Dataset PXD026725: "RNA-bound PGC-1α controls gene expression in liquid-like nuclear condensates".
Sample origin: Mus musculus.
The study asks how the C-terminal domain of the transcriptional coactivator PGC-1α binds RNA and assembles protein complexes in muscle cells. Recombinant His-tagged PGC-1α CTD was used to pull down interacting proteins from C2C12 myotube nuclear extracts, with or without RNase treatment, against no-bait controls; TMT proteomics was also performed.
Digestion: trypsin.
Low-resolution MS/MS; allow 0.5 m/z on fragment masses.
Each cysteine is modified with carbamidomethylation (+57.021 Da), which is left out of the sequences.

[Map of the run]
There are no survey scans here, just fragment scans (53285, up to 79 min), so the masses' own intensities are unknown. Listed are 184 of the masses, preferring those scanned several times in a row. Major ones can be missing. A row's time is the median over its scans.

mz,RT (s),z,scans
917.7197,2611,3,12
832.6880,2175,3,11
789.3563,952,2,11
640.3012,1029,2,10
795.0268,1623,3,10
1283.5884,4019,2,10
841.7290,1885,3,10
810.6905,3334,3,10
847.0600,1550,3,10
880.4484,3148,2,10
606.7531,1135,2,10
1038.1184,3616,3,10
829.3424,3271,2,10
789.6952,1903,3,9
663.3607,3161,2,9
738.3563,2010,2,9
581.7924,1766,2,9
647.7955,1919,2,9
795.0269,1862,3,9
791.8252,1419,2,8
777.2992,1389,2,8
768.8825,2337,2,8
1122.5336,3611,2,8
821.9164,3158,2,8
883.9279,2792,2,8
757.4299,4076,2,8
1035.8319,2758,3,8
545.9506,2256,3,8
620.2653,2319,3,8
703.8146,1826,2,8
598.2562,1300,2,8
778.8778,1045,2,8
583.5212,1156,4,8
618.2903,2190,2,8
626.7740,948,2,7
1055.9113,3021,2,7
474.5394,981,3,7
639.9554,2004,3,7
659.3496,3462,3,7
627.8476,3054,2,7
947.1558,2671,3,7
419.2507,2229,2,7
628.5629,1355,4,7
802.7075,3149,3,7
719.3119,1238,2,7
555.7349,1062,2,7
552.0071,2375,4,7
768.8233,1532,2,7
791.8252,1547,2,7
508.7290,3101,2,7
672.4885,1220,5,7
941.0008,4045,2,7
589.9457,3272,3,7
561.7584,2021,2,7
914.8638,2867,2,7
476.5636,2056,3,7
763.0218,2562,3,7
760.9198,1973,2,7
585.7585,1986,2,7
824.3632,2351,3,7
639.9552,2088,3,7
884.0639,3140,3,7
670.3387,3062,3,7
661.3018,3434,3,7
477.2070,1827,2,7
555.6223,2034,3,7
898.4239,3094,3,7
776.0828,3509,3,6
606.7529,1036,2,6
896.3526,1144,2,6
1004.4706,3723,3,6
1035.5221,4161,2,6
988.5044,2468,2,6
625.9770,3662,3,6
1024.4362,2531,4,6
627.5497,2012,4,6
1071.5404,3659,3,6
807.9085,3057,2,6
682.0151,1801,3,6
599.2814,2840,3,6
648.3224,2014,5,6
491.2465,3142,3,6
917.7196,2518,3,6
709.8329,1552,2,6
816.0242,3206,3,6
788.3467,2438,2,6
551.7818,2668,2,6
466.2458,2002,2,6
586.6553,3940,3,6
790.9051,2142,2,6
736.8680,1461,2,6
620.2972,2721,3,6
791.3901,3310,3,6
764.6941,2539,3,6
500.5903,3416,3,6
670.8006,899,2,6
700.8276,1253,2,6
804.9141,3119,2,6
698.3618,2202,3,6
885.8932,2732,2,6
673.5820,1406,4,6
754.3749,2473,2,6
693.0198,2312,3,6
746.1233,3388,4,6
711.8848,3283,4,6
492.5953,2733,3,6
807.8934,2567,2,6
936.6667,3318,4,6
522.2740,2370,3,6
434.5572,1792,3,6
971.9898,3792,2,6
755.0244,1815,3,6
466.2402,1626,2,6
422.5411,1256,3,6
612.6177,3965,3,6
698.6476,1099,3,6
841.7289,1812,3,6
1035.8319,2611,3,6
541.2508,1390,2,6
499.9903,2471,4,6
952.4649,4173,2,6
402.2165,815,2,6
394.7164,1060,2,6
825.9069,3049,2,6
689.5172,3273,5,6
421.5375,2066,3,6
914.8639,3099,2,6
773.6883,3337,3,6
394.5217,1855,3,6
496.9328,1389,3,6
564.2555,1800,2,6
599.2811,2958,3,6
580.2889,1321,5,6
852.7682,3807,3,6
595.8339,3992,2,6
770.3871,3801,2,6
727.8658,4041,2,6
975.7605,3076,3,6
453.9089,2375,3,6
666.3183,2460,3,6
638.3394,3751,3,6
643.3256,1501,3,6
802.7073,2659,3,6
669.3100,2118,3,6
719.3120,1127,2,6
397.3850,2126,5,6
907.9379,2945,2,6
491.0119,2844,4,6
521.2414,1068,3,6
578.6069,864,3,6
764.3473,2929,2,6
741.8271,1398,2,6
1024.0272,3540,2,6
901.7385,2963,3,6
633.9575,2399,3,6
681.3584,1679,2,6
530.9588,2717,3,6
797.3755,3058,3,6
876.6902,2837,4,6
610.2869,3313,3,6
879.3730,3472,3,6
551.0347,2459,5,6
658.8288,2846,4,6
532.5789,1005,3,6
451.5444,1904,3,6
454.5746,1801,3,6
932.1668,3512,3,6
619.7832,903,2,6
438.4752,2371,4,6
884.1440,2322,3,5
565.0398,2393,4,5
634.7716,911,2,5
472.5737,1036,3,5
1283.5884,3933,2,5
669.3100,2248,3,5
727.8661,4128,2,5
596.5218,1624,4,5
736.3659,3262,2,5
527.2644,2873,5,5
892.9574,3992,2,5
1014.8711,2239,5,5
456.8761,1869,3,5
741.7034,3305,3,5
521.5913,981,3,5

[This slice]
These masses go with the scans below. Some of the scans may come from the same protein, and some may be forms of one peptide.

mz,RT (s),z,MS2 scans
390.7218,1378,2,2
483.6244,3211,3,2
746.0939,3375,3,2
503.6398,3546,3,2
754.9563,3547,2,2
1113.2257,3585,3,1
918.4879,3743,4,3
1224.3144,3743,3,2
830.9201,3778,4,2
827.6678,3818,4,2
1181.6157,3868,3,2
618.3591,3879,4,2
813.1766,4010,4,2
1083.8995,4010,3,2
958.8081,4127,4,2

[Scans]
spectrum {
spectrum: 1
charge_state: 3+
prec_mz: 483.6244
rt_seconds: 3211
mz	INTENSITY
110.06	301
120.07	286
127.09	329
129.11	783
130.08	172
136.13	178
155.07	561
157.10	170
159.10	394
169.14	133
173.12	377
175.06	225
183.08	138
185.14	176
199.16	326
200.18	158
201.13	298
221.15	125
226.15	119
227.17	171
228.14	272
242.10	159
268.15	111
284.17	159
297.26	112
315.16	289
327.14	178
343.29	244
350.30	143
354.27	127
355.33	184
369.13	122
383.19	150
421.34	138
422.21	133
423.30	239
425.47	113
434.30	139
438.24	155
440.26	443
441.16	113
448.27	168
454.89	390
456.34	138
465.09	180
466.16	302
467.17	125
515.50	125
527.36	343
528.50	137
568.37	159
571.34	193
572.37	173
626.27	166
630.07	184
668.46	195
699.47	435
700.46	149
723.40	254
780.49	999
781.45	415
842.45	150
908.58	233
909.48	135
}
Labelled peaks: 175.06: y1+ | 343.29: y3+ | 440.26: y4+ | 527.36: y5+ | 626.27: y6+ | 723.40: y7+ | 780.49: y8+ | 908.58: y9+ | 454.89: y9++ | 568.37: y11++ | 668.46: y13++ | 201.13: b2+ | 157.10: y1-H2O+ | 228.14: y2-H2O+ | 423.30: y4-NH3+ | 173.12: a2+ | 441.16: y4+ isotope | 528.50: y5+ isotope | 781.45: y8+ isotope | 909.48: y9+ isotope
Best match: LSLNLKGPVSPPAR
Conf.: 99%
Protein: Nascent polypeptide-associated complex subunit alpha, muscle-specific form (Naca, P70670)

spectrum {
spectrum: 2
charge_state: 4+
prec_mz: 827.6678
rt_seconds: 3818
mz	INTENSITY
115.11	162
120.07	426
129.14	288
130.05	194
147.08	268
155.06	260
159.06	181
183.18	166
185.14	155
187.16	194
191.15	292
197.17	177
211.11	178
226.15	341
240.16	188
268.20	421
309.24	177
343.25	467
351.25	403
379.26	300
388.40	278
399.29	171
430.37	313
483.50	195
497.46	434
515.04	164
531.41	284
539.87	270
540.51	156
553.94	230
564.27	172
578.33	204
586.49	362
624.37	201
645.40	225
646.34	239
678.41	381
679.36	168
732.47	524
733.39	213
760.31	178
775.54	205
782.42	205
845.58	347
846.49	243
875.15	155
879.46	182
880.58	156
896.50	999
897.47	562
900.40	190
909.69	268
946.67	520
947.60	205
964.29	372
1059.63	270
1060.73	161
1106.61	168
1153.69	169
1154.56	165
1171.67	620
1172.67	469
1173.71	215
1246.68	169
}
Labelled peaks: 147.08: y1+ | 343.25: y3+ | 430.37: y4+ | 531.41: y5+ | 645.40: y6+ | 732.47: y7+ | 845.58: y8+ | 946.67: y9+ | 1171.67: y11+ | 586.49: y11++ | 775.54: y14++ | 782.42: b7+ | 896.50: b8+ | 497.46: b9++ | 1106.61: b10+ | 553.94: b10++ | 129.14: y1-H2O+ | 1153.69: y11-H2O+ | 879.46: b8-NH3+ | 1246.68: b12-H2O+ | 191.15: a2+ | 120.07: F immonium | 733.39: y7+ isotope | 846.49: y8+ isotope | 897.47: b8+ isotope | 947.60: y9+ isotope | 1172.67: y11+ isotope
Best match: AFPSHLENPLASVQPGLMSCPQTLSNTSPVK
Conf.: 99%
Protein: Nascent polypeptide-associated complex subunit alpha, muscle-specific form (Naca, P70670)

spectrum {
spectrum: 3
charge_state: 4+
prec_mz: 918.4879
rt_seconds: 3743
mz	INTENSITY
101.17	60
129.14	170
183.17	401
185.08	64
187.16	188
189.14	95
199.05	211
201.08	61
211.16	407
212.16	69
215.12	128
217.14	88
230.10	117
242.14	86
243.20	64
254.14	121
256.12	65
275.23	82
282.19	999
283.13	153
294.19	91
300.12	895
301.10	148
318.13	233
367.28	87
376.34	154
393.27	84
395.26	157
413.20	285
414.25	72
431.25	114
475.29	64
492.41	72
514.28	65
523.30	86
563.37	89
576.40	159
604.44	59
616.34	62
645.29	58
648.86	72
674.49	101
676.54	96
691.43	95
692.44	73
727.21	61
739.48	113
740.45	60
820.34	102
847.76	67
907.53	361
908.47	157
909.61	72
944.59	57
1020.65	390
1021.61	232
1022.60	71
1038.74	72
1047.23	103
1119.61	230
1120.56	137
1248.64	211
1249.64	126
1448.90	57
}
Labelled peaks: 275.23: y2+ | 376.34: y3+ | 475.29: y4+ | 576.40: y5+ | 691.43: y6+ | 820.34: y7+ | 907.53: y8+ | 1020.65: y9+ | 1119.61: y10+ | 1248.64: y11+ | 1448.90: y13+ | 847.76: y16++ | 1047.23: y20++ | 944.59: y27+++ | 217.14: b2+ | 318.13: b3+ | 431.25: b4+ | 129.14: y1-H2O+ | 674.49: y6-NH3+ | 199.05: b2-H2O+ | 300.12: b3-H2O+ | 413.20: b4-H2O+ | 189.14: a2+ | 414.25: b4-H2O+ isotope | 908.47: y8+ isotope | 1021.61: y9+ isotope | 1120.56: y10+ isotope | 1249.64: y11+ isotope
Best match: DTTLQPLAPIALKESPSSQSASSLEVLSEDTVTKK
Conf.: 99%
Protein: Nascent polypeptide-associated complex subunit alpha, muscle-specific form (Naca, P70670)

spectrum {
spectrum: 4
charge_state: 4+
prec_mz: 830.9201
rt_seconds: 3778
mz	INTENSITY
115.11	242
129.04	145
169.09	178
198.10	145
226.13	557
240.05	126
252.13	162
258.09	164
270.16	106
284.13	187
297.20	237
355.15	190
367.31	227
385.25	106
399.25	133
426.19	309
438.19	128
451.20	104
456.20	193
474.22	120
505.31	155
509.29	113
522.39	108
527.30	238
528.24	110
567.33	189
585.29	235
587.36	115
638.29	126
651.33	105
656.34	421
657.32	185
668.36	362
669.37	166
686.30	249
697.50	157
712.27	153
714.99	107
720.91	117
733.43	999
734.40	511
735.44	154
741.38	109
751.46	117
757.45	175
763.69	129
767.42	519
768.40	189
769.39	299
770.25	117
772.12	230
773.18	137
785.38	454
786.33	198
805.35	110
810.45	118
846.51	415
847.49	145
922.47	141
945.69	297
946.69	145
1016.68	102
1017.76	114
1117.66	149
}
Labelled peaks: 505.31: y5+ | 733.43: y7+ | 367.31: y7++ | 846.51: y8+ | 945.69: y9+ | 1016.68: y10+ | 1117.66: y11+ | 772.12: y15++ | 284.13: b3+ | 355.15: b4+ | 456.20: b5+ | 585.29: b6+ | 686.30: b7+ | 785.38: b8+ | 656.34: b13++ | 438.19: b5-H2O+ | 668.36: b7-H2O+ | 767.42: b8-H2O+ | 669.37: b7-H2O+ isotope | 734.40: y7+ isotope | 768.40: b8-H2O+ isotope | 786.33: b8+ isotope | 847.49: y8+ isotope | 946.69: y9+ isotope
Best match: PGEATETVPATEQELPQPQAETAVLPMSSALK
Conf.: 90%
Protein: Nascent polypeptide-associated complex subunit alpha, muscle-specific form (Naca, P70670)

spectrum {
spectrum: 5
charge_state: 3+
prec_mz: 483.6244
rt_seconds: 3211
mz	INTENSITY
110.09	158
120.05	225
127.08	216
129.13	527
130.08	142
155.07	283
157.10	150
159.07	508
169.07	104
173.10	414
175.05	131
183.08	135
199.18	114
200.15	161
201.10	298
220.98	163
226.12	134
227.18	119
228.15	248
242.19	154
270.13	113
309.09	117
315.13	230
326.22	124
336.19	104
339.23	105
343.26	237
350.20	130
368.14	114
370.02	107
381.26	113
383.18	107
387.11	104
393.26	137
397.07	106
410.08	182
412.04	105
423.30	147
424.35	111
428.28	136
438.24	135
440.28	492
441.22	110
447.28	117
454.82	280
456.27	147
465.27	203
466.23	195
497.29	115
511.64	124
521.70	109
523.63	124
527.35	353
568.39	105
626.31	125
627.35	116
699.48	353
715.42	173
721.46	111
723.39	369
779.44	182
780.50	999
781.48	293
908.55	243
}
Same precursor as scan 1 and at about the same time. The peaks in common include that scan's y4+, y5+, y6+, y7+, y8+, y9+, y9++ and y11++.
Labelled peaks: 175.05: y1+ | 343.26: y3+ | 440.28: y4+ | 527.35: y5+ | 626.31: y6+ | 723.39: y7+ | 780.50: y8+ | 908.55: y9+ | 454.82: y9++ | 568.39: y11++ | 201.10: b2+ | 428.28: b4+ | 157.10: y1-H2O+ | 228.15: y2-H2O+ | 423.30: y4-NH3+ | 173.10: a2+ | 441.22: y4+ isotope | 781.48: y8+ isotope
Best match: LSLNLKGPVSPPAR
Conf.: 99%
Protein: Nascent polypeptide-associated complex subunit alpha, muscle-specific form (Naca, P70670)

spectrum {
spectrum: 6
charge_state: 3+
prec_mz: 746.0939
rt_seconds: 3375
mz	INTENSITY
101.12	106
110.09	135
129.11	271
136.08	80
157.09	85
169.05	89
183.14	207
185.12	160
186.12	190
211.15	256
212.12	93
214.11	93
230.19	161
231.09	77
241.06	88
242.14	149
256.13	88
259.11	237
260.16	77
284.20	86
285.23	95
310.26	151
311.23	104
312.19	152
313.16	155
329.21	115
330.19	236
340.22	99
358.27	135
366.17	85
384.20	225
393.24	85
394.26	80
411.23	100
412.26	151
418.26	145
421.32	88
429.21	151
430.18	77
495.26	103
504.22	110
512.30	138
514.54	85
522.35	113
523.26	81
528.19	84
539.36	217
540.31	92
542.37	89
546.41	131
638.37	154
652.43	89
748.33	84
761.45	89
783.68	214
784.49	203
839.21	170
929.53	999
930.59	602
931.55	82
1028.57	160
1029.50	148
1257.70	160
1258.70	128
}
Labelled peaks: 418.26: y4+ | 546.41: y5+ | 761.45: y7+ | 929.53: y9+ | 1028.57: y10+ | 1257.70: y12+ | 259.11: b3+ | 358.27: b4+ | 429.21: b5+ | 542.37: b6+ | 129.11: y1-H2O+ | 241.06: b3-H2O+ | 340.22: b4-H2O+ | 411.23: b5-H2O+ | 652.43: b7-H2O+ | 330.19: a4+ | 242.14: y2-H2O+ or b3-NH3+ | 930.59: y9+ isotope | 1258.70: y12+ isotope
Best match: GSNVALQPLVTQVPASQKTGLK
Conf.: 99%
Protein: Nascent polypeptide-associated complex subunit alpha, muscle-specific form (Naca, P70670)

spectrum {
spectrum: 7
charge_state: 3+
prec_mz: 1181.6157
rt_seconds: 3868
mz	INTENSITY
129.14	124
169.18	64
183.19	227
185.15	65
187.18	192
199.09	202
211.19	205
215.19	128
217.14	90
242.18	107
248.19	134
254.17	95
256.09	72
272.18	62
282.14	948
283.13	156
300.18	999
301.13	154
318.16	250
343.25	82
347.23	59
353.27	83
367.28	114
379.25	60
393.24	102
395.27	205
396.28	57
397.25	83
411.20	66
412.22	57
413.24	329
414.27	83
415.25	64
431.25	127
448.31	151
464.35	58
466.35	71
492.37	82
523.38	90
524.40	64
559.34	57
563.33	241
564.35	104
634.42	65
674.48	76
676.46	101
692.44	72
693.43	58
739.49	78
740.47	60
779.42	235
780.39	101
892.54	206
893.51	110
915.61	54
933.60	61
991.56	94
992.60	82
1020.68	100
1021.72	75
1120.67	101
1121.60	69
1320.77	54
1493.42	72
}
Compared with scan 3, the neutral mass is about 128.10 Da lighter. The peaks in common include scan 3's b2+, b3+ and b4+. Shifted by that mass: scan 3's y3+ to 248.19 (y2+ here), y4+ to 347.23 (y3+ here), y5+ to 448.31 (y4+ here), y6+ to 563.33 (y5+ here), y7+ to 692.44 (y6+ here).
Labelled peaks: 248.19: y2+ | 347.23: y3+ | 448.31: y4+ | 563.33: y5+ | 282.14: y5++ | 692.44: y6+ | 779.42: y7+ | 892.54: y8+ | 991.56: y9+ | 1120.67: y10+ | 1320.77: y12+ | 217.14: b2+ | 318.16: b3+ | 431.25: b4+ | 559.34: b5+ | 129.14: y1-H2O+ | 674.48: y6-H2O+ | 199.09: b2-H2O+ | 300.18: b3-H2O+ | 413.24: b4-H2O+ | 414.27: b4-H2O+ isotope | 564.35: y5+ isotope | 780.39: y7+ isotope | 893.51: y8+ isotope
Best match: DTTLQPLAPIALKESPSSQSASSLEVLSEDTVTK
Conf.: 90%
Protein: Nascent polypeptide-associated complex subunit alpha, muscle-specific form (Naca, P70670)

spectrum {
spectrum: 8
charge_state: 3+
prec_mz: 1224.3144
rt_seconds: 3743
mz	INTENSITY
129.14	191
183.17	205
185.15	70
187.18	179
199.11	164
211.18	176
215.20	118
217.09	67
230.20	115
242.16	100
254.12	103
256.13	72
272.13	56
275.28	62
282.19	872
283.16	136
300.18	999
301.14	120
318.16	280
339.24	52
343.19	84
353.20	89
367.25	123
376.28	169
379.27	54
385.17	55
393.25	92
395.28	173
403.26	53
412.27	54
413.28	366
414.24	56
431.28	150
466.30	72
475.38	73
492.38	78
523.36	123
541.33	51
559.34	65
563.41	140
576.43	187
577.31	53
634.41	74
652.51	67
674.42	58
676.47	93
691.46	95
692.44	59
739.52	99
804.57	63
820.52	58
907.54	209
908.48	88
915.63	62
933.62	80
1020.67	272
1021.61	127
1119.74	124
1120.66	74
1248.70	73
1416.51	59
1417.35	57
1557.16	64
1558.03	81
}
Same neutral mass as scan 3, at another charge and at about the same time. Shared peaks include that scan's y4+, y5+, y6+, y7+, y8+, y9+, y10+ and y11+.
Labelled peaks: 275.28: y2+ | 376.28: y3+ | 475.38: y4+ | 576.43: y5+ | 691.46: y6+ | 820.52: y7+ | 907.54: y8+ | 1020.67: y9+ | 1119.74: y10+ | 1248.70: y11+ | 1416.51: y27++ | 1557.16: y30++ | 217.09: b2+ | 318.16: b3+ | 431.28: b4+ | 559.34: b5+ | 129.14: y1-H2O+ | 674.42: y6-NH3+ | 199.11: b2-H2O+ | 300.18: b3-H2O+ | 413.28: b4-H2O+ | 541.33: b5-H2O+ | 403.26: a4+ | 414.24: b4-H2O+ isotope | 577.31: y5+ isotope | 908.48: y8+ isotope | 1021.61: y9+ isotope | 1120.66: y10+ isotope
Best match: DTTLQPLAPIALKESPSSQSASSLEVLSEDTVTKK
Conf.: 90%
Protein: Nascent polypeptide-associated complex subunit alpha, muscle-specific form (Naca, P70670)

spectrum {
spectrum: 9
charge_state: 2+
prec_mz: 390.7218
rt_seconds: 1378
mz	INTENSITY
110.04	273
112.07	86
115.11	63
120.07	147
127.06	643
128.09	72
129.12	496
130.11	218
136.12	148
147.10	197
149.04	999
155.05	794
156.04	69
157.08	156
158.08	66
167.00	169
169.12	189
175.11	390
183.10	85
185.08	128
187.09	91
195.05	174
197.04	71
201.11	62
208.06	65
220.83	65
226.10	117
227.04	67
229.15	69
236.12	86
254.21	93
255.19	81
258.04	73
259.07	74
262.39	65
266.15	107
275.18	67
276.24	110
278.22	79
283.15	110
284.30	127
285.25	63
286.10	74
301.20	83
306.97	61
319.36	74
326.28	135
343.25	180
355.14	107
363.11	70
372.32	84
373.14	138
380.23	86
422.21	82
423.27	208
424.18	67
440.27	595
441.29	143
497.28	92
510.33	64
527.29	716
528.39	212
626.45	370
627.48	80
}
Relative to scan 1, this peptide measures about 668.42 Da lighter. Shared peaks include scan 1's y1+, y3+, y4+, y5+ and y6+.
Labelled peaks: 175.11: y1+ | 343.25: y3+ | 440.27: y4+ | 220.83: y4++ | 527.29: y5+ | 626.45: y6+ | 155.05: b2+ | 254.21: b3+ | 157.08: y1-H2O+ | 229.15: y2-NH3+ | 423.27: y4-NH3+ | 510.33: y5-NH3+ | 236.12: b3-H2O+ | 127.06: a2+ | 226.10: a3+ | 424.18: y4-NH3+ isotope | 441.29: y4+ isotope | 528.39: y5+ isotope | 627.48: y6+ isotope
Best match: GPVSPPAR
Conf.: 98%
Protein: Nascent polypeptide-associated complex subunit alpha, muscle-specific form (Naca, P70670)

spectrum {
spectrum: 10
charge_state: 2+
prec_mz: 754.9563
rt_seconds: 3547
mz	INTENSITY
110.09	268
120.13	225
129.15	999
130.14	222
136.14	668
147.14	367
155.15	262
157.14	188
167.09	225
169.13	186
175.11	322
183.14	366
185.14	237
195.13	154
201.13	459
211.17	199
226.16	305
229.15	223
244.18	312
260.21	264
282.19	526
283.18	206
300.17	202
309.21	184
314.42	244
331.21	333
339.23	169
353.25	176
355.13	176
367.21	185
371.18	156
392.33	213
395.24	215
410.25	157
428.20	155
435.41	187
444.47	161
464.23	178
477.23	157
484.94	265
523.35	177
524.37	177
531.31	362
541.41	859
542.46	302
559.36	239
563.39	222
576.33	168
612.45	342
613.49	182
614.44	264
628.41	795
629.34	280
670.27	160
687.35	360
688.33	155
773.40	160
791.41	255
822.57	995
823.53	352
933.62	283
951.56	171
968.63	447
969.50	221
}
Labelled peaks: 147.14: y1+ | 260.21: y2+ | 331.21: y3+ | 444.47: y4+ | 541.41: y5+ | 612.45: y6+ | 822.57: y8+ | 244.18: b2+ | 559.36: b5+ | 687.35: b6+ | 968.63: b9+ | 129.15: y1-H2O+ | 523.35: y5-H2O+ | 933.62: y9-NH3+ | 226.16: b2-H2O+ | 428.20: b4-H2O+ | 670.27: b6-NH3+ | 951.56: b9-NH3+ | 531.31: a5+ | 542.46: y5+ isotope | 613.49: y6+ isotope | 688.33: b6+ isotope | 823.53: y8+ isotope | 969.50: b9+ isotope
Best match: KDTTLQPLAPIALK
Conf.: 99%
Protein: Nascent polypeptide-associated complex subunit alpha, muscle-specific form (Naca, P70670)

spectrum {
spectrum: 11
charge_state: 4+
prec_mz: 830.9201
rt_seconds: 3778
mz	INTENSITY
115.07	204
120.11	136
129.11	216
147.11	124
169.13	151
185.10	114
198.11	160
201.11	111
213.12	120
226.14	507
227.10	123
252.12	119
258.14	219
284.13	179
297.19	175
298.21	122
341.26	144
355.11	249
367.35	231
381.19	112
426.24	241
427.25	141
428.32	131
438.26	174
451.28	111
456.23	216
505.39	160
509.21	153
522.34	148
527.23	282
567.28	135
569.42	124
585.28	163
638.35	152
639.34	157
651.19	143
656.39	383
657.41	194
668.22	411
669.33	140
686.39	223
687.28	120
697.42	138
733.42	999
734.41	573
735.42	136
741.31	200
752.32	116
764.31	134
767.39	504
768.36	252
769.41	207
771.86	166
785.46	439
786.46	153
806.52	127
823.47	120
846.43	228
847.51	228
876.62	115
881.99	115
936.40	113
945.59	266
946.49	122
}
The same precursor as scan 4 and at about the same time. Shared peaks include scan 4's b7+, b8+, b13++, y5+, y7+, y7++, y8+ and y9+.
Labelled peaks: 147.11: y1+ | 505.39: y5+ | 733.42: y7+ | 367.35: y7++ | 846.43: y8+ | 945.59: y9+ | 284.13: b3+ | 355.11: b4+ | 456.23: b5+ | 585.28: b6+ | 686.39: b7+ | 785.46: b8+ | 656.39: b13++ | 129.11: y1-H2O+ | 438.26: b5-H2O+ | 567.28: b6-H2O+ | 668.22: b7-H2O+ | 767.39: b8-H2O+ | 669.33: b7-H2O+ isotope | 687.28: b7+ isotope | 734.41: y7+ isotope | 768.36: b8-H2O+ isotope | 786.46: b8+ isotope | 946.49: y9+ isotope
Best match: PGEATETVPATEQELPQPQAETAVLPMSSALK
Conf.: 90%
Protein: Nascent polypeptide-associated complex subunit alpha, muscle-specific form (Naca, P70670)

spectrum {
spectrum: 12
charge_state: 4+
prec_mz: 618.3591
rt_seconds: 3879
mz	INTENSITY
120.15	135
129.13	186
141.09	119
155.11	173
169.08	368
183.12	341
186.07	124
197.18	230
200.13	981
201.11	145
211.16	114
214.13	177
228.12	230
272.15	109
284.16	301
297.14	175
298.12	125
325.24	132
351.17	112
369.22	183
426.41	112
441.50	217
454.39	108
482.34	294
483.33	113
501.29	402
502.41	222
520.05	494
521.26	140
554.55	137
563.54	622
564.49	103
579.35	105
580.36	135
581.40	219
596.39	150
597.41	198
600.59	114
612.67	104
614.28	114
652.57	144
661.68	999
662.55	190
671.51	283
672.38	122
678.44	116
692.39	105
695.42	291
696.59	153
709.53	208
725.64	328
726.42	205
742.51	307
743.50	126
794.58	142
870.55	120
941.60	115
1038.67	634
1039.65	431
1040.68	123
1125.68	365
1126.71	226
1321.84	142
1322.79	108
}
Labelled peaks: 501.29: y4+ | 671.51: y6+ | 742.51: y7+ | 870.55: y8+ | 941.60: y9+ | 1038.67: y10+ | 520.05: y10++ | 1125.68: y11+ | 563.54: y11++ | 1321.84: y13+ | 661.68: y13++ | 441.50: y13+++ | 725.64: y15++ | 228.12: b2+ | 325.24: b3+ | 596.39: b6+ | 709.53: b7+ | 129.13: y1-H2O+ | 597.41: y5-NH3+ | 652.57: y13-H2O++ | 211.16: b2-NH3+ | 579.35: b6-NH3+ | 200.13: a2+ | 672.38: y6+ isotope | 743.50: y7+ isotope | 1039.65: y10+ isotope | 1126.71: y11+ isotope | 1322.79: y13+ isotope
Best match: NLPISALVNVGAPVSPAQAGLPTRK
Conf.: 99%
Protein: Nascent polypeptide-associated complex subunit alpha, muscle-specific form (Naca, P70670)

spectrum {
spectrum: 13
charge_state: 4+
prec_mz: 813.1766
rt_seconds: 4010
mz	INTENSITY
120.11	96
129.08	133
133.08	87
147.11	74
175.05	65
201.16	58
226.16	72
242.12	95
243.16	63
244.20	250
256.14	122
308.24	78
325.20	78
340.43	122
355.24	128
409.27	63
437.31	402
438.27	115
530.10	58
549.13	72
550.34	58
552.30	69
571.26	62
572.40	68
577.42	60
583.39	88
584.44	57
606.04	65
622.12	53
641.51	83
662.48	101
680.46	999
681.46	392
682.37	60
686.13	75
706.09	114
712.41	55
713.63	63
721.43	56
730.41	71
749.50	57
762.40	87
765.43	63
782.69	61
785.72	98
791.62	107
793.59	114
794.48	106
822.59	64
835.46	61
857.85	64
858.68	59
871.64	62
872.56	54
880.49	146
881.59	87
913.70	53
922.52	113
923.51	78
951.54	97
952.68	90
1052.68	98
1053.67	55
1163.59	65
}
Labelled peaks: 244.20: y2+ | 583.39: y5+ | 680.46: y6+ | 793.59: y7+ | 880.49: y8+ | 951.54: y9+ | 1052.68: y10+ | 175.05: b2+ | 765.43: b7+ | 1163.59: b11+ | 822.59: b17++ | 857.85: b18++ | 922.52: b19++ | 129.08: y1-H2O+ | 226.16: y2-H2O+ | 355.24: y3-H2O+ | 662.48: y6-H2O+ | 256.14: b3-H2O+ | 681.46: y6+ isotope | 881.59: y8+ isotope | 1053.67: y10+ isotope
Best match: SSVCPPHPLTSPPSAAGAELGALTASIPPLEPK
Conf.: 90%
Protein: Nascent polypeptide-associated complex subunit alpha, muscle-specific form (Naca, P70670)

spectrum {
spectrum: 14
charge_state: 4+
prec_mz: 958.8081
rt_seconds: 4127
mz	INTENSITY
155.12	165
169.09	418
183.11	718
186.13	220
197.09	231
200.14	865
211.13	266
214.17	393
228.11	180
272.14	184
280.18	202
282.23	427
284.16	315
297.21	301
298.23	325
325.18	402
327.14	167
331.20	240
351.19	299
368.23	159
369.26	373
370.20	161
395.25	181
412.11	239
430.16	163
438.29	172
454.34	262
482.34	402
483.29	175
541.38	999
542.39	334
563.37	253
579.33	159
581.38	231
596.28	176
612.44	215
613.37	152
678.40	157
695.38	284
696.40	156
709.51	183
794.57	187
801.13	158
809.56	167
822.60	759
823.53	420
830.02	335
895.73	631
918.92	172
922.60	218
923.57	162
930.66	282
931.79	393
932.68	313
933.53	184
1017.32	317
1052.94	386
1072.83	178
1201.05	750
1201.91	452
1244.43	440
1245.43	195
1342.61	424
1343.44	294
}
Against scan 12, the neutral mass is about 1361.80 Da heavier. Recurring here: scan 12's b2+, b3+, b6+ and b7+. Shifted by that mass, divided by the ion's charge: scan 12's y10++ to 1201.05 (y23++ here), y11++ to 1244.43 (y24++ here), y13++ to 1342.61 (y26++ here).
Labelled peaks: 331.20: y3+ | 541.38: y5+ | 612.44: y6+ | 822.60: y8+ | 412.11: y8++ | 1017.32: y19++ | 1052.94: y20++ | 1201.05: y23++ | 1244.43: y24++ | 830.02: y24+++ | 1342.61: y26++ | 228.11: b2+ | 325.18: b3+ | 438.29: b4+ | 596.28: b6+ | 709.51: b7+ | 922.60: b9+ | 211.13: b2-NH3+ | 579.33: b6-NH3+ | 200.14: a2+ | 297.21: a3+ | 801.13: y23+++ or b17++ | 542.39: y5+ isotope | 823.53: y8+ isotope | 923.57: b9+ isotope
Best match: NLPISALVNVGAPVSPAQAGLPTRKDTTLQPLAPIALK
Conf.: 90%
Protein: Nascent polypeptide-associated complex subunit alpha, muscle-specific form (Naca, P70670)

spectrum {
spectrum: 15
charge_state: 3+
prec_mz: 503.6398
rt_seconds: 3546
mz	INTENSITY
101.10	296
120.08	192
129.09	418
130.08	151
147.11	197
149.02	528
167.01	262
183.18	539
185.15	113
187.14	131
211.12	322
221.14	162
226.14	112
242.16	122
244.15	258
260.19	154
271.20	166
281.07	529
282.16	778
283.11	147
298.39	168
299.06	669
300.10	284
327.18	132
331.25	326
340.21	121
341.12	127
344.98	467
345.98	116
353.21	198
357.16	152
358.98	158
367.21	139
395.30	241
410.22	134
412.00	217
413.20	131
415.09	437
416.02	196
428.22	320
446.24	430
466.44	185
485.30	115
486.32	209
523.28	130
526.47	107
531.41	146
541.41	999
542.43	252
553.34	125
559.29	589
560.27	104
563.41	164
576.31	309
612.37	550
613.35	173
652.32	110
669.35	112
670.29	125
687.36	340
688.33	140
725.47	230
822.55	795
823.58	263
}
Same neutral mass as scan 10, in a different charge state and at about the same time. Shared peaks include that scan's b5+, b6+, y1+, y2+, y3+, y5+, y6+ and y8+.
Labelled peaks: 147.11: y1+ | 260.19: y2+ | 331.25: y3+ | 541.41: y5+ | 612.37: y6+ | 725.47: y7+ | 822.55: y8+ | 412.00: y8++ | 244.15: b2+ | 446.24: b4+ | 559.29: b5+ | 687.36: b6+ | 129.09: y1-H2O+ | 242.16: y2-H2O+ | 226.14: b2-H2O+ | 327.18: b3-H2O+ | 428.22: b4-H2O+ | 669.35: b6-H2O+ | 670.29: b6-NH3+ | 101.10: a1+ | 271.20: y5++ or b5-H2O++ | 542.43: y5+ isotope | 560.27: b5+ isotope | 613.35: y6+ isotope | 688.33: b6+ isotope | 823.58: y8+ isotope
Best match: KDTTLQPLAPIALK
Conf.: 99%
Protein: Nascent polypeptide-associated complex subunit alpha, muscle-specific form (Naca, P70670)

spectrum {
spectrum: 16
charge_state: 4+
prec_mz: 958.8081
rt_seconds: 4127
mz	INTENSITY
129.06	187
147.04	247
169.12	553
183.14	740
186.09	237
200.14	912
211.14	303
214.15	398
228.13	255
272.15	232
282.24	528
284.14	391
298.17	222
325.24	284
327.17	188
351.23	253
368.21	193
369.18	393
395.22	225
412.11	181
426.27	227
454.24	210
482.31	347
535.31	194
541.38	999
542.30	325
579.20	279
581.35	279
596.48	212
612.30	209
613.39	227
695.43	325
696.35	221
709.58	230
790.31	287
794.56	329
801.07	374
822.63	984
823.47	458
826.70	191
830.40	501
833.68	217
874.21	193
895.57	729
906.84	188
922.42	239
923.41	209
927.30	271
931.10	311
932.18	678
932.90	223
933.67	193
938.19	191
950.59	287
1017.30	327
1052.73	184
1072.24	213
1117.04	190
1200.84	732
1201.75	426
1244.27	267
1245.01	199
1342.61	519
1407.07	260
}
The same precursor as scan 14 and at about the same time. The peaks in common include that scan's y6+, y8+, y8++, y19++, y20++, y23++, y24++ and y26++.
Labelled peaks: 147.04: y1+ | 541.38: y5+ | 612.30: y6+ | 822.63: y8+ | 412.11: y8++ | 950.59: y9+ | 1017.30: y19++ | 1052.73: y20++ | 1117.04: y21++ | 1200.84: y23++ | 1244.27: y24++ | 1342.61: y26++ | 895.57: y26+++ | 938.19: y28+++ | 228.13: b2+ | 325.24: b3+ | 596.48: b6+ | 709.58: b7+ | 922.42: b9+ | 129.06: y1-H2O+ | 426.27: y4-H2O+ | 211.14: b2-NH3+ | 200.14: a2+ | 801.07: y23+++ or b17++ | 932.18: y17++ or y28-H2O+++ | 542.30: y5+ isotope | 823.47: y8+ isotope
Best match: NLPISALVNVGAPVSPAQAGLPTRKDTTLQPLAPIALK
Conf.: 99%
Protein: Nascent polypeptide-associated complex subunit alpha, muscle-specific form (Naca, P70670)

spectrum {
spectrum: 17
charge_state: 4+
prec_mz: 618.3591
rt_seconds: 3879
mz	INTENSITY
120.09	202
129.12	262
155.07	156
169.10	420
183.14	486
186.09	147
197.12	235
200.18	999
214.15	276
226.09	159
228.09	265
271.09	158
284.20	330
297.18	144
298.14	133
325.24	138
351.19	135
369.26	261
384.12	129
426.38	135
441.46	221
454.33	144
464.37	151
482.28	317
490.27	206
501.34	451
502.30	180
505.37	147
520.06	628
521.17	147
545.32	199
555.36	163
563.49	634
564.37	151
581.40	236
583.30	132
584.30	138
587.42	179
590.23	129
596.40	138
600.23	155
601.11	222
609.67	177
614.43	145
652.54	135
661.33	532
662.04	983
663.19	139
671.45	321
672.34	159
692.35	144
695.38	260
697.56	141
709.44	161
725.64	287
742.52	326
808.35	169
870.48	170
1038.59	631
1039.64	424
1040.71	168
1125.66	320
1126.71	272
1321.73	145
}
Same precursor as scan 12 and at about the same time. The peaks in common include scan 12's y10+, y10++, y11+, y11++, y13+, y13++, y13+++ and y15++.
Labelled peaks: 501.34: y4+ | 614.43: y5+ | 671.45: y6+ | 742.52: y7+ | 870.48: y8+ | 1038.59: y10+ | 520.06: y10++ | 1125.66: y11+ | 563.49: y11++ | 1321.73: y13+ | 661.33: y13++ | 441.46: y13+++ | 725.64: y15++ | 228.09: b2+ | 325.24: b3+ | 596.40: b6+ | 709.44: b7+ | 129.12: y1-H2O+ | 652.54: y13-H2O++ | 692.35: b7-NH3+ | 200.18: a2+ | 297.18: a3+ | 502.30: y4+ isotope | 672.34: y6+ isotope | 1039.64: y10+ isotope | 1126.71: y11+ isotope
Best match: NLPISALVNVGAPVSPAQAGLPTRK
Conf.: 99%
Protein: Nascent polypeptide-associated complex subunit alpha, muscle-specific form (Naca, P70670)

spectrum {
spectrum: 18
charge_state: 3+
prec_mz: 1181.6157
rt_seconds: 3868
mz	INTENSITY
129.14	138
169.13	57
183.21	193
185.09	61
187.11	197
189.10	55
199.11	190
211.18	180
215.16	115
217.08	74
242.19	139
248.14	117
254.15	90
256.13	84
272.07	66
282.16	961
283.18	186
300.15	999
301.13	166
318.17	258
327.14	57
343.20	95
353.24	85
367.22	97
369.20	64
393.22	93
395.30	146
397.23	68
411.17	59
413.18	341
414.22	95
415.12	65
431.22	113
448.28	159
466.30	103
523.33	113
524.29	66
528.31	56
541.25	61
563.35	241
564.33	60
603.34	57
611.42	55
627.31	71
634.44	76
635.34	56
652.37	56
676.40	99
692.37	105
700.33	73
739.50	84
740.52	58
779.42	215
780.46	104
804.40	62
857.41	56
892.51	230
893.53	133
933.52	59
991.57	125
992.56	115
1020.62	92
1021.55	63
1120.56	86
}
Same precursor as scan 7 and at about the same time. Recurring here: scan 7's y4+, y5+, y5++, y6+, y7+, y8+, y9+ and y10+.
Labelled peaks: 248.14: y2+ | 448.28: y4+ | 563.35: y5+ | 282.16: y5++ | 692.37: y6+ | 779.42: y7+ | 892.51: y8+ | 991.57: y9+ | 1120.56: y10+ | 217.08: b2+ | 318.17: b3+ | 431.22: b4+ | 129.14: y1-H2O+ | 199.11: b2-H2O+ | 300.15: b3-H2O+ | 413.18: b4-H2O+ | 541.25: b5-H2O+ | 189.10: a2+ | 414.22: b4-H2O+ isotope | 564.33: y5+ isotope | 780.46: y7+ isotope | 893.53: y8+ isotope
Best match: DTTLQPLAPIALKESPSSQSASSLEVLSEDTVTK
Conf.: 90%
Protein: Nascent polypeptide-associated complex subunit alpha, muscle-specific form (Naca, P70670)

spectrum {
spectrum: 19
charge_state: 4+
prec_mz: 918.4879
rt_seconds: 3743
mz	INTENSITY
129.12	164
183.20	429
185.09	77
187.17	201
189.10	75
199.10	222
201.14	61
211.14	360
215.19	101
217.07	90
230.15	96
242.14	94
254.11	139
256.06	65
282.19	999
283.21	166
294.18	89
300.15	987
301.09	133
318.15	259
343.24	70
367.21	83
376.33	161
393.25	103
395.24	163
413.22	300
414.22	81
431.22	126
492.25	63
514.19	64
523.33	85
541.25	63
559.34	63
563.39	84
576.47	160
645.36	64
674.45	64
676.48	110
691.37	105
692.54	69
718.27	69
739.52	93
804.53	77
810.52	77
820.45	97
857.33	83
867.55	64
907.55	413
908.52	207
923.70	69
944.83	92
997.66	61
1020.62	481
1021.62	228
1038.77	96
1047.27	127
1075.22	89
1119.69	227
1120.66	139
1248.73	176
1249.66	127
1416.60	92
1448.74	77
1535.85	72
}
The same precursor as scan 3 and at about the same time. The peaks in common include scan 3's y7+, y8+, y9+, y10+, y11+, y13+, y20++ and y27+++.
Labelled peaks: 376.33: y3+ | 576.47: y5+ | 691.37: y6+ | 820.45: y7+ | 907.55: y8+ | 1020.62: y9+ | 1119.69: y10+ | 1248.73: y11+ | 1448.74: y13+ | 1535.85: y14+ | 1047.27: y20++ | 1416.60: y27++ | 944.83: y27+++ | 217.07: b2+ | 318.15: b3+ | 431.22: b4+ | 559.34: b5+ | 129.12: y1-H2O+ | 674.45: y6-NH3+ | 199.10: b2-H2O+ | 300.15: b3-H2O+ | 413.22: b4-H2O+ | 541.25: b5-H2O+ | 189.10: a2+ | 414.22: b4-H2O+ isotope | 908.52: y8+ isotope | 1021.62: y9+ isotope | 1120.66: y10+ isotope | 1249.66: y11+ isotope
Best match: DTTLQPLAPIALKESPSSQSASSLEVLSEDTVTKK
Conf.: 90%
Protein: Nascent polypeptide-associated complex subunit alpha, muscle-specific form (Naca, P70670)

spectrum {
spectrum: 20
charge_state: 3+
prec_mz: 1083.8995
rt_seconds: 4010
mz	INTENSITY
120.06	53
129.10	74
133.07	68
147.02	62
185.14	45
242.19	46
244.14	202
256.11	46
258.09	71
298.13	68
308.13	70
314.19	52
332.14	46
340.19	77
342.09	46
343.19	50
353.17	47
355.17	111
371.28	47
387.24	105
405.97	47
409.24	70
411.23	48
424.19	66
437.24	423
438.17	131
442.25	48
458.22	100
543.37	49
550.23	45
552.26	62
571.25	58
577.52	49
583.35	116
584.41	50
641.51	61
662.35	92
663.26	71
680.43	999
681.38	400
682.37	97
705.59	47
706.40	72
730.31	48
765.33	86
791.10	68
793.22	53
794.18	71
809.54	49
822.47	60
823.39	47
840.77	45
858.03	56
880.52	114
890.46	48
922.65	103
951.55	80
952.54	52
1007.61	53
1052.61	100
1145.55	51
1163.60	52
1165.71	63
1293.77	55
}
The same neutral mass as scan 13, at another charge and at about the same time. Recurring here: scan 13's b18++, b19++, y2+, y5+, y6+, y8+, y9+ and y10+.
Labelled peaks: 244.14: y2+ | 583.35: y5+ | 680.43: y6+ | 880.52: y8+ | 951.55: y9+ | 1052.61: y10+ | 1165.71: y11+ | 1293.77: y13+ | 765.33: b7+ | 1163.60: b11+ | 822.47: b17++ | 858.03: b18++ | 922.65: b19++ | 1007.61: b21++ | 129.10: y1-H2O+ | 355.17: y3-H2O+ | 662.35: y6-H2O+ | 256.11: b3-H2O+ | 1145.55: b11-H2O+ | 584.41: y5+ isotope | 681.38: y6+ isotope | 952.54: y9+ isotope
Best match: SSVCPPHPLTSPPSAAGAELGALTASIPPLEPK
Conf.: 99%
Protein: Nascent polypeptide-associated complex subunit alpha, muscle-specific form (Naca, P70670)

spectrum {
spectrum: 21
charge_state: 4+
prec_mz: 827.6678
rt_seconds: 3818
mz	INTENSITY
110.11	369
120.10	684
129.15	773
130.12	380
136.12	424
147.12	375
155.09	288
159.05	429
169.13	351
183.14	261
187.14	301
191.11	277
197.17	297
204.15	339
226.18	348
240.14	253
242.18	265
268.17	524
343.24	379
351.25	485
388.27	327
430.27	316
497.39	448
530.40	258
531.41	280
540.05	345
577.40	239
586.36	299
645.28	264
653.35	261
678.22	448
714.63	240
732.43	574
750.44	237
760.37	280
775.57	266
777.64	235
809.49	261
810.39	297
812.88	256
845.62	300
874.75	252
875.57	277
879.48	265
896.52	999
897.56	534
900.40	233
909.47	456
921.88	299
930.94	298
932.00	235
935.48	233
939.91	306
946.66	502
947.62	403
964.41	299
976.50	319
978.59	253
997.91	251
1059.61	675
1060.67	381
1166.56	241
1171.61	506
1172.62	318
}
The same precursor as scan 2 and at about the same time. Recurring here: scan 2's y5+, y6+, y7+, y8+, y9+, y11+, y11++ and y14++.
Labelled peaks: 147.12: y1+ | 343.24: y3+ | 430.27: y4+ | 531.41: y5+ | 645.28: y6+ | 732.43: y7+ | 845.62: y8+ | 946.66: y9+ | 1171.61: y11+ | 586.36: y11++ | 775.57: y14++ | 653.35: b6+ | 896.52: b8+ | 497.39: b9++ | 129.15: y1-H2O+ | 976.50: b9-NH3+ | 191.11: a2+ | 900.40: y17-NH3++ or y17-H2O++ | 110.11: H immonium | 120.10: F immonium | 897.56: b8+ isotope | 1172.62: y11+ isotope
Best match: AFPSHLENPLASVQPGLMSCPQTLSNTSPVK
Conf.: 99%
Protein: Nascent polypeptide-associated complex subunit alpha, muscle-specific form (Naca, P70670)

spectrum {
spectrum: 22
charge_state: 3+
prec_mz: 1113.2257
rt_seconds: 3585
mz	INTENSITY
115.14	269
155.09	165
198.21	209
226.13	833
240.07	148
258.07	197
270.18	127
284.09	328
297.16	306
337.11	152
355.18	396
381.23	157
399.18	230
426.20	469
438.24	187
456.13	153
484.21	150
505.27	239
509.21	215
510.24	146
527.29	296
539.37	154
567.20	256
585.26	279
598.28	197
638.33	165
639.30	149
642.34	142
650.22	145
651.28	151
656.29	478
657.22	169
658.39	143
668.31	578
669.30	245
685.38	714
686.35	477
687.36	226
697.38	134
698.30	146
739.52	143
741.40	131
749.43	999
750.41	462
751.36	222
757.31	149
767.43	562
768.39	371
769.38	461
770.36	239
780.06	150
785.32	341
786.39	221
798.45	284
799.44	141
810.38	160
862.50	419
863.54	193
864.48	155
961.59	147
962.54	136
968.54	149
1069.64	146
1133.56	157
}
Labelled peaks: 505.27: y5+ | 749.43: y7+ | 862.50: y8+ | 961.59: y9+ | 1133.56: y11+ | 780.06: y15++ | 155.09: b2+ | 284.09: b3+ | 355.18: b4+ | 456.13: b5+ | 585.26: b6+ | 785.32: b8+ | 656.29: b13++ | 337.11: b4-H2O+ | 438.24: b5-H2O+ | 668.31: b7-H2O+ | 767.43: b8-H2O+ | 567.20: b6-H2O+ or y11++ | 669.30: b7-H2O+ isotope | 750.41: y7+ isotope | 786.39: b8+ isotope | 863.54: y8+ isotope
Best match: PGEATETVPATEQELPQPQAETAVLPM[+15.9949]SSALK as its M+1 isotope
Conf.: 80%
Runners-up: PGEATETVPATEQELPQPQAETAVLP[+15.9949]MSSALK as its M+1 isotope [10%]
Same sequence; the site is what is uncertain.
Protein: Nascent polypeptide-associated complex subunit alpha, muscle-specific form (Naca, P70670)

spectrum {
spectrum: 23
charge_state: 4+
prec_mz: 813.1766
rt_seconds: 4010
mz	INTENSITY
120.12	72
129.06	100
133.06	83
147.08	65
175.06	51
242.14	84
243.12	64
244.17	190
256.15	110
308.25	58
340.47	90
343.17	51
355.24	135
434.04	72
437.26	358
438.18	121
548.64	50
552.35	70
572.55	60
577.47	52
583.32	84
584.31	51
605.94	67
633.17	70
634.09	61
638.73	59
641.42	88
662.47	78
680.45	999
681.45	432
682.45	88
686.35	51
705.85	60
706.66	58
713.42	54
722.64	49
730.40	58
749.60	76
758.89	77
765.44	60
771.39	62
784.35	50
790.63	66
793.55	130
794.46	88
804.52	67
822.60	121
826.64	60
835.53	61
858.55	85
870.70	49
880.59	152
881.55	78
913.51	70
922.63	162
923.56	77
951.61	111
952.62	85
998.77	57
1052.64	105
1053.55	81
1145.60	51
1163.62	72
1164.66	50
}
The same precursor as scan 13 and at about the same time. Shared peaks include scan 13's b19++, y2+, y5+, y6+, y7+, y8+, y9+ and y10+.
Labelled peaks: 244.17: y2+ | 583.32: y5+ | 680.45: y6+ | 793.55: y7+ | 880.59: y8+ | 951.61: y9+ | 1052.64: y10+ | 175.06: b2+ | 765.44: b7+ | 1163.62: b11+ | 822.60: b17++ | 922.63: b19++ | 129.06: y1-H2O+ | 355.24: y3-H2O+ | 662.47: y6-H2O+ | 256.15: b3-H2O+ | 1145.60: b11-H2O+ | 913.51: b19-H2O++ | 681.45: y6+ isotope | 881.55: y8+ isotope | 952.62: y9+ isotope | 1053.55: y10+ isotope | 1164.66: b11+ isotope
Best match: SSVCPPHPLTSPPSAAGAELGALTASIPPLEPK
Conf.: 90%
Protein: Nascent polypeptide-associated complex subunit alpha, muscle-specific form (Naca, P70670)

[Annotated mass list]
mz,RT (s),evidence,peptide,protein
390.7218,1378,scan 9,GPVSPPAR,Naca
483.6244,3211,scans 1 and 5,LSLNLKGPVSPPAR,Naca
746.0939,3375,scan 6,GSNVALQPLVTQVPASQKTGLK,Naca
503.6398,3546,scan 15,KDTTLQPLAPIALK,Naca
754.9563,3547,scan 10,KDTTLQPLAPIALK,Naca
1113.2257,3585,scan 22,PGEATETVPATEQELPQPQAETAVLPM[+15.9949]SSALK as its M+1 isotope (site uncertain),Naca
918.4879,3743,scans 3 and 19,DTTLQPLAPIALKESPSSQSASSLEVLSEDTVTKK,Naca
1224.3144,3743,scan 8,DTTLQPLAPIALKESPSSQSASSLEVLSEDTVTKK,Naca
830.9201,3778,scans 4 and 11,PGEATETVPATEQELPQPQAETAVLPMSSALK,Naca
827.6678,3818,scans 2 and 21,AFPSHLENPLASVQPGLMSCPQTLSNTSPVK,Naca
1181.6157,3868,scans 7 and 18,DTTLQPLAPIALKESPSSQSASSLEVLSEDTVTK,Naca
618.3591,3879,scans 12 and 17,NLPISALVNVGAPVSPAQAGLPTRK,Naca
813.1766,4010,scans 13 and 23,SSVCPPHPLTSPPSAAGAELGALTASIPPLEPK,Naca
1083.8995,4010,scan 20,SSVCPPHPLTSPPSAAGAELGALTASIPPLEPK,Naca
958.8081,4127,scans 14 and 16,NLPISALVNVGAPVSPAQAGLPTRKDTTLQPLAPIALK,Naca

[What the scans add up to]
- Scans 1, 2, 3, 4, 5, 6, 7, 8, 9, 10, 11, 12, 13, 14, 15, 16, 17, 18, 19, 20, 21, 22 and 23: 11 peptides of Nascent polypeptide-associated complex subunit alpha, muscle-specific form (Naca, P70670). These scans cover residues 2-33, 146-178, 205-235, 248-261, 377-398 and 480-539 of its 2187 residues.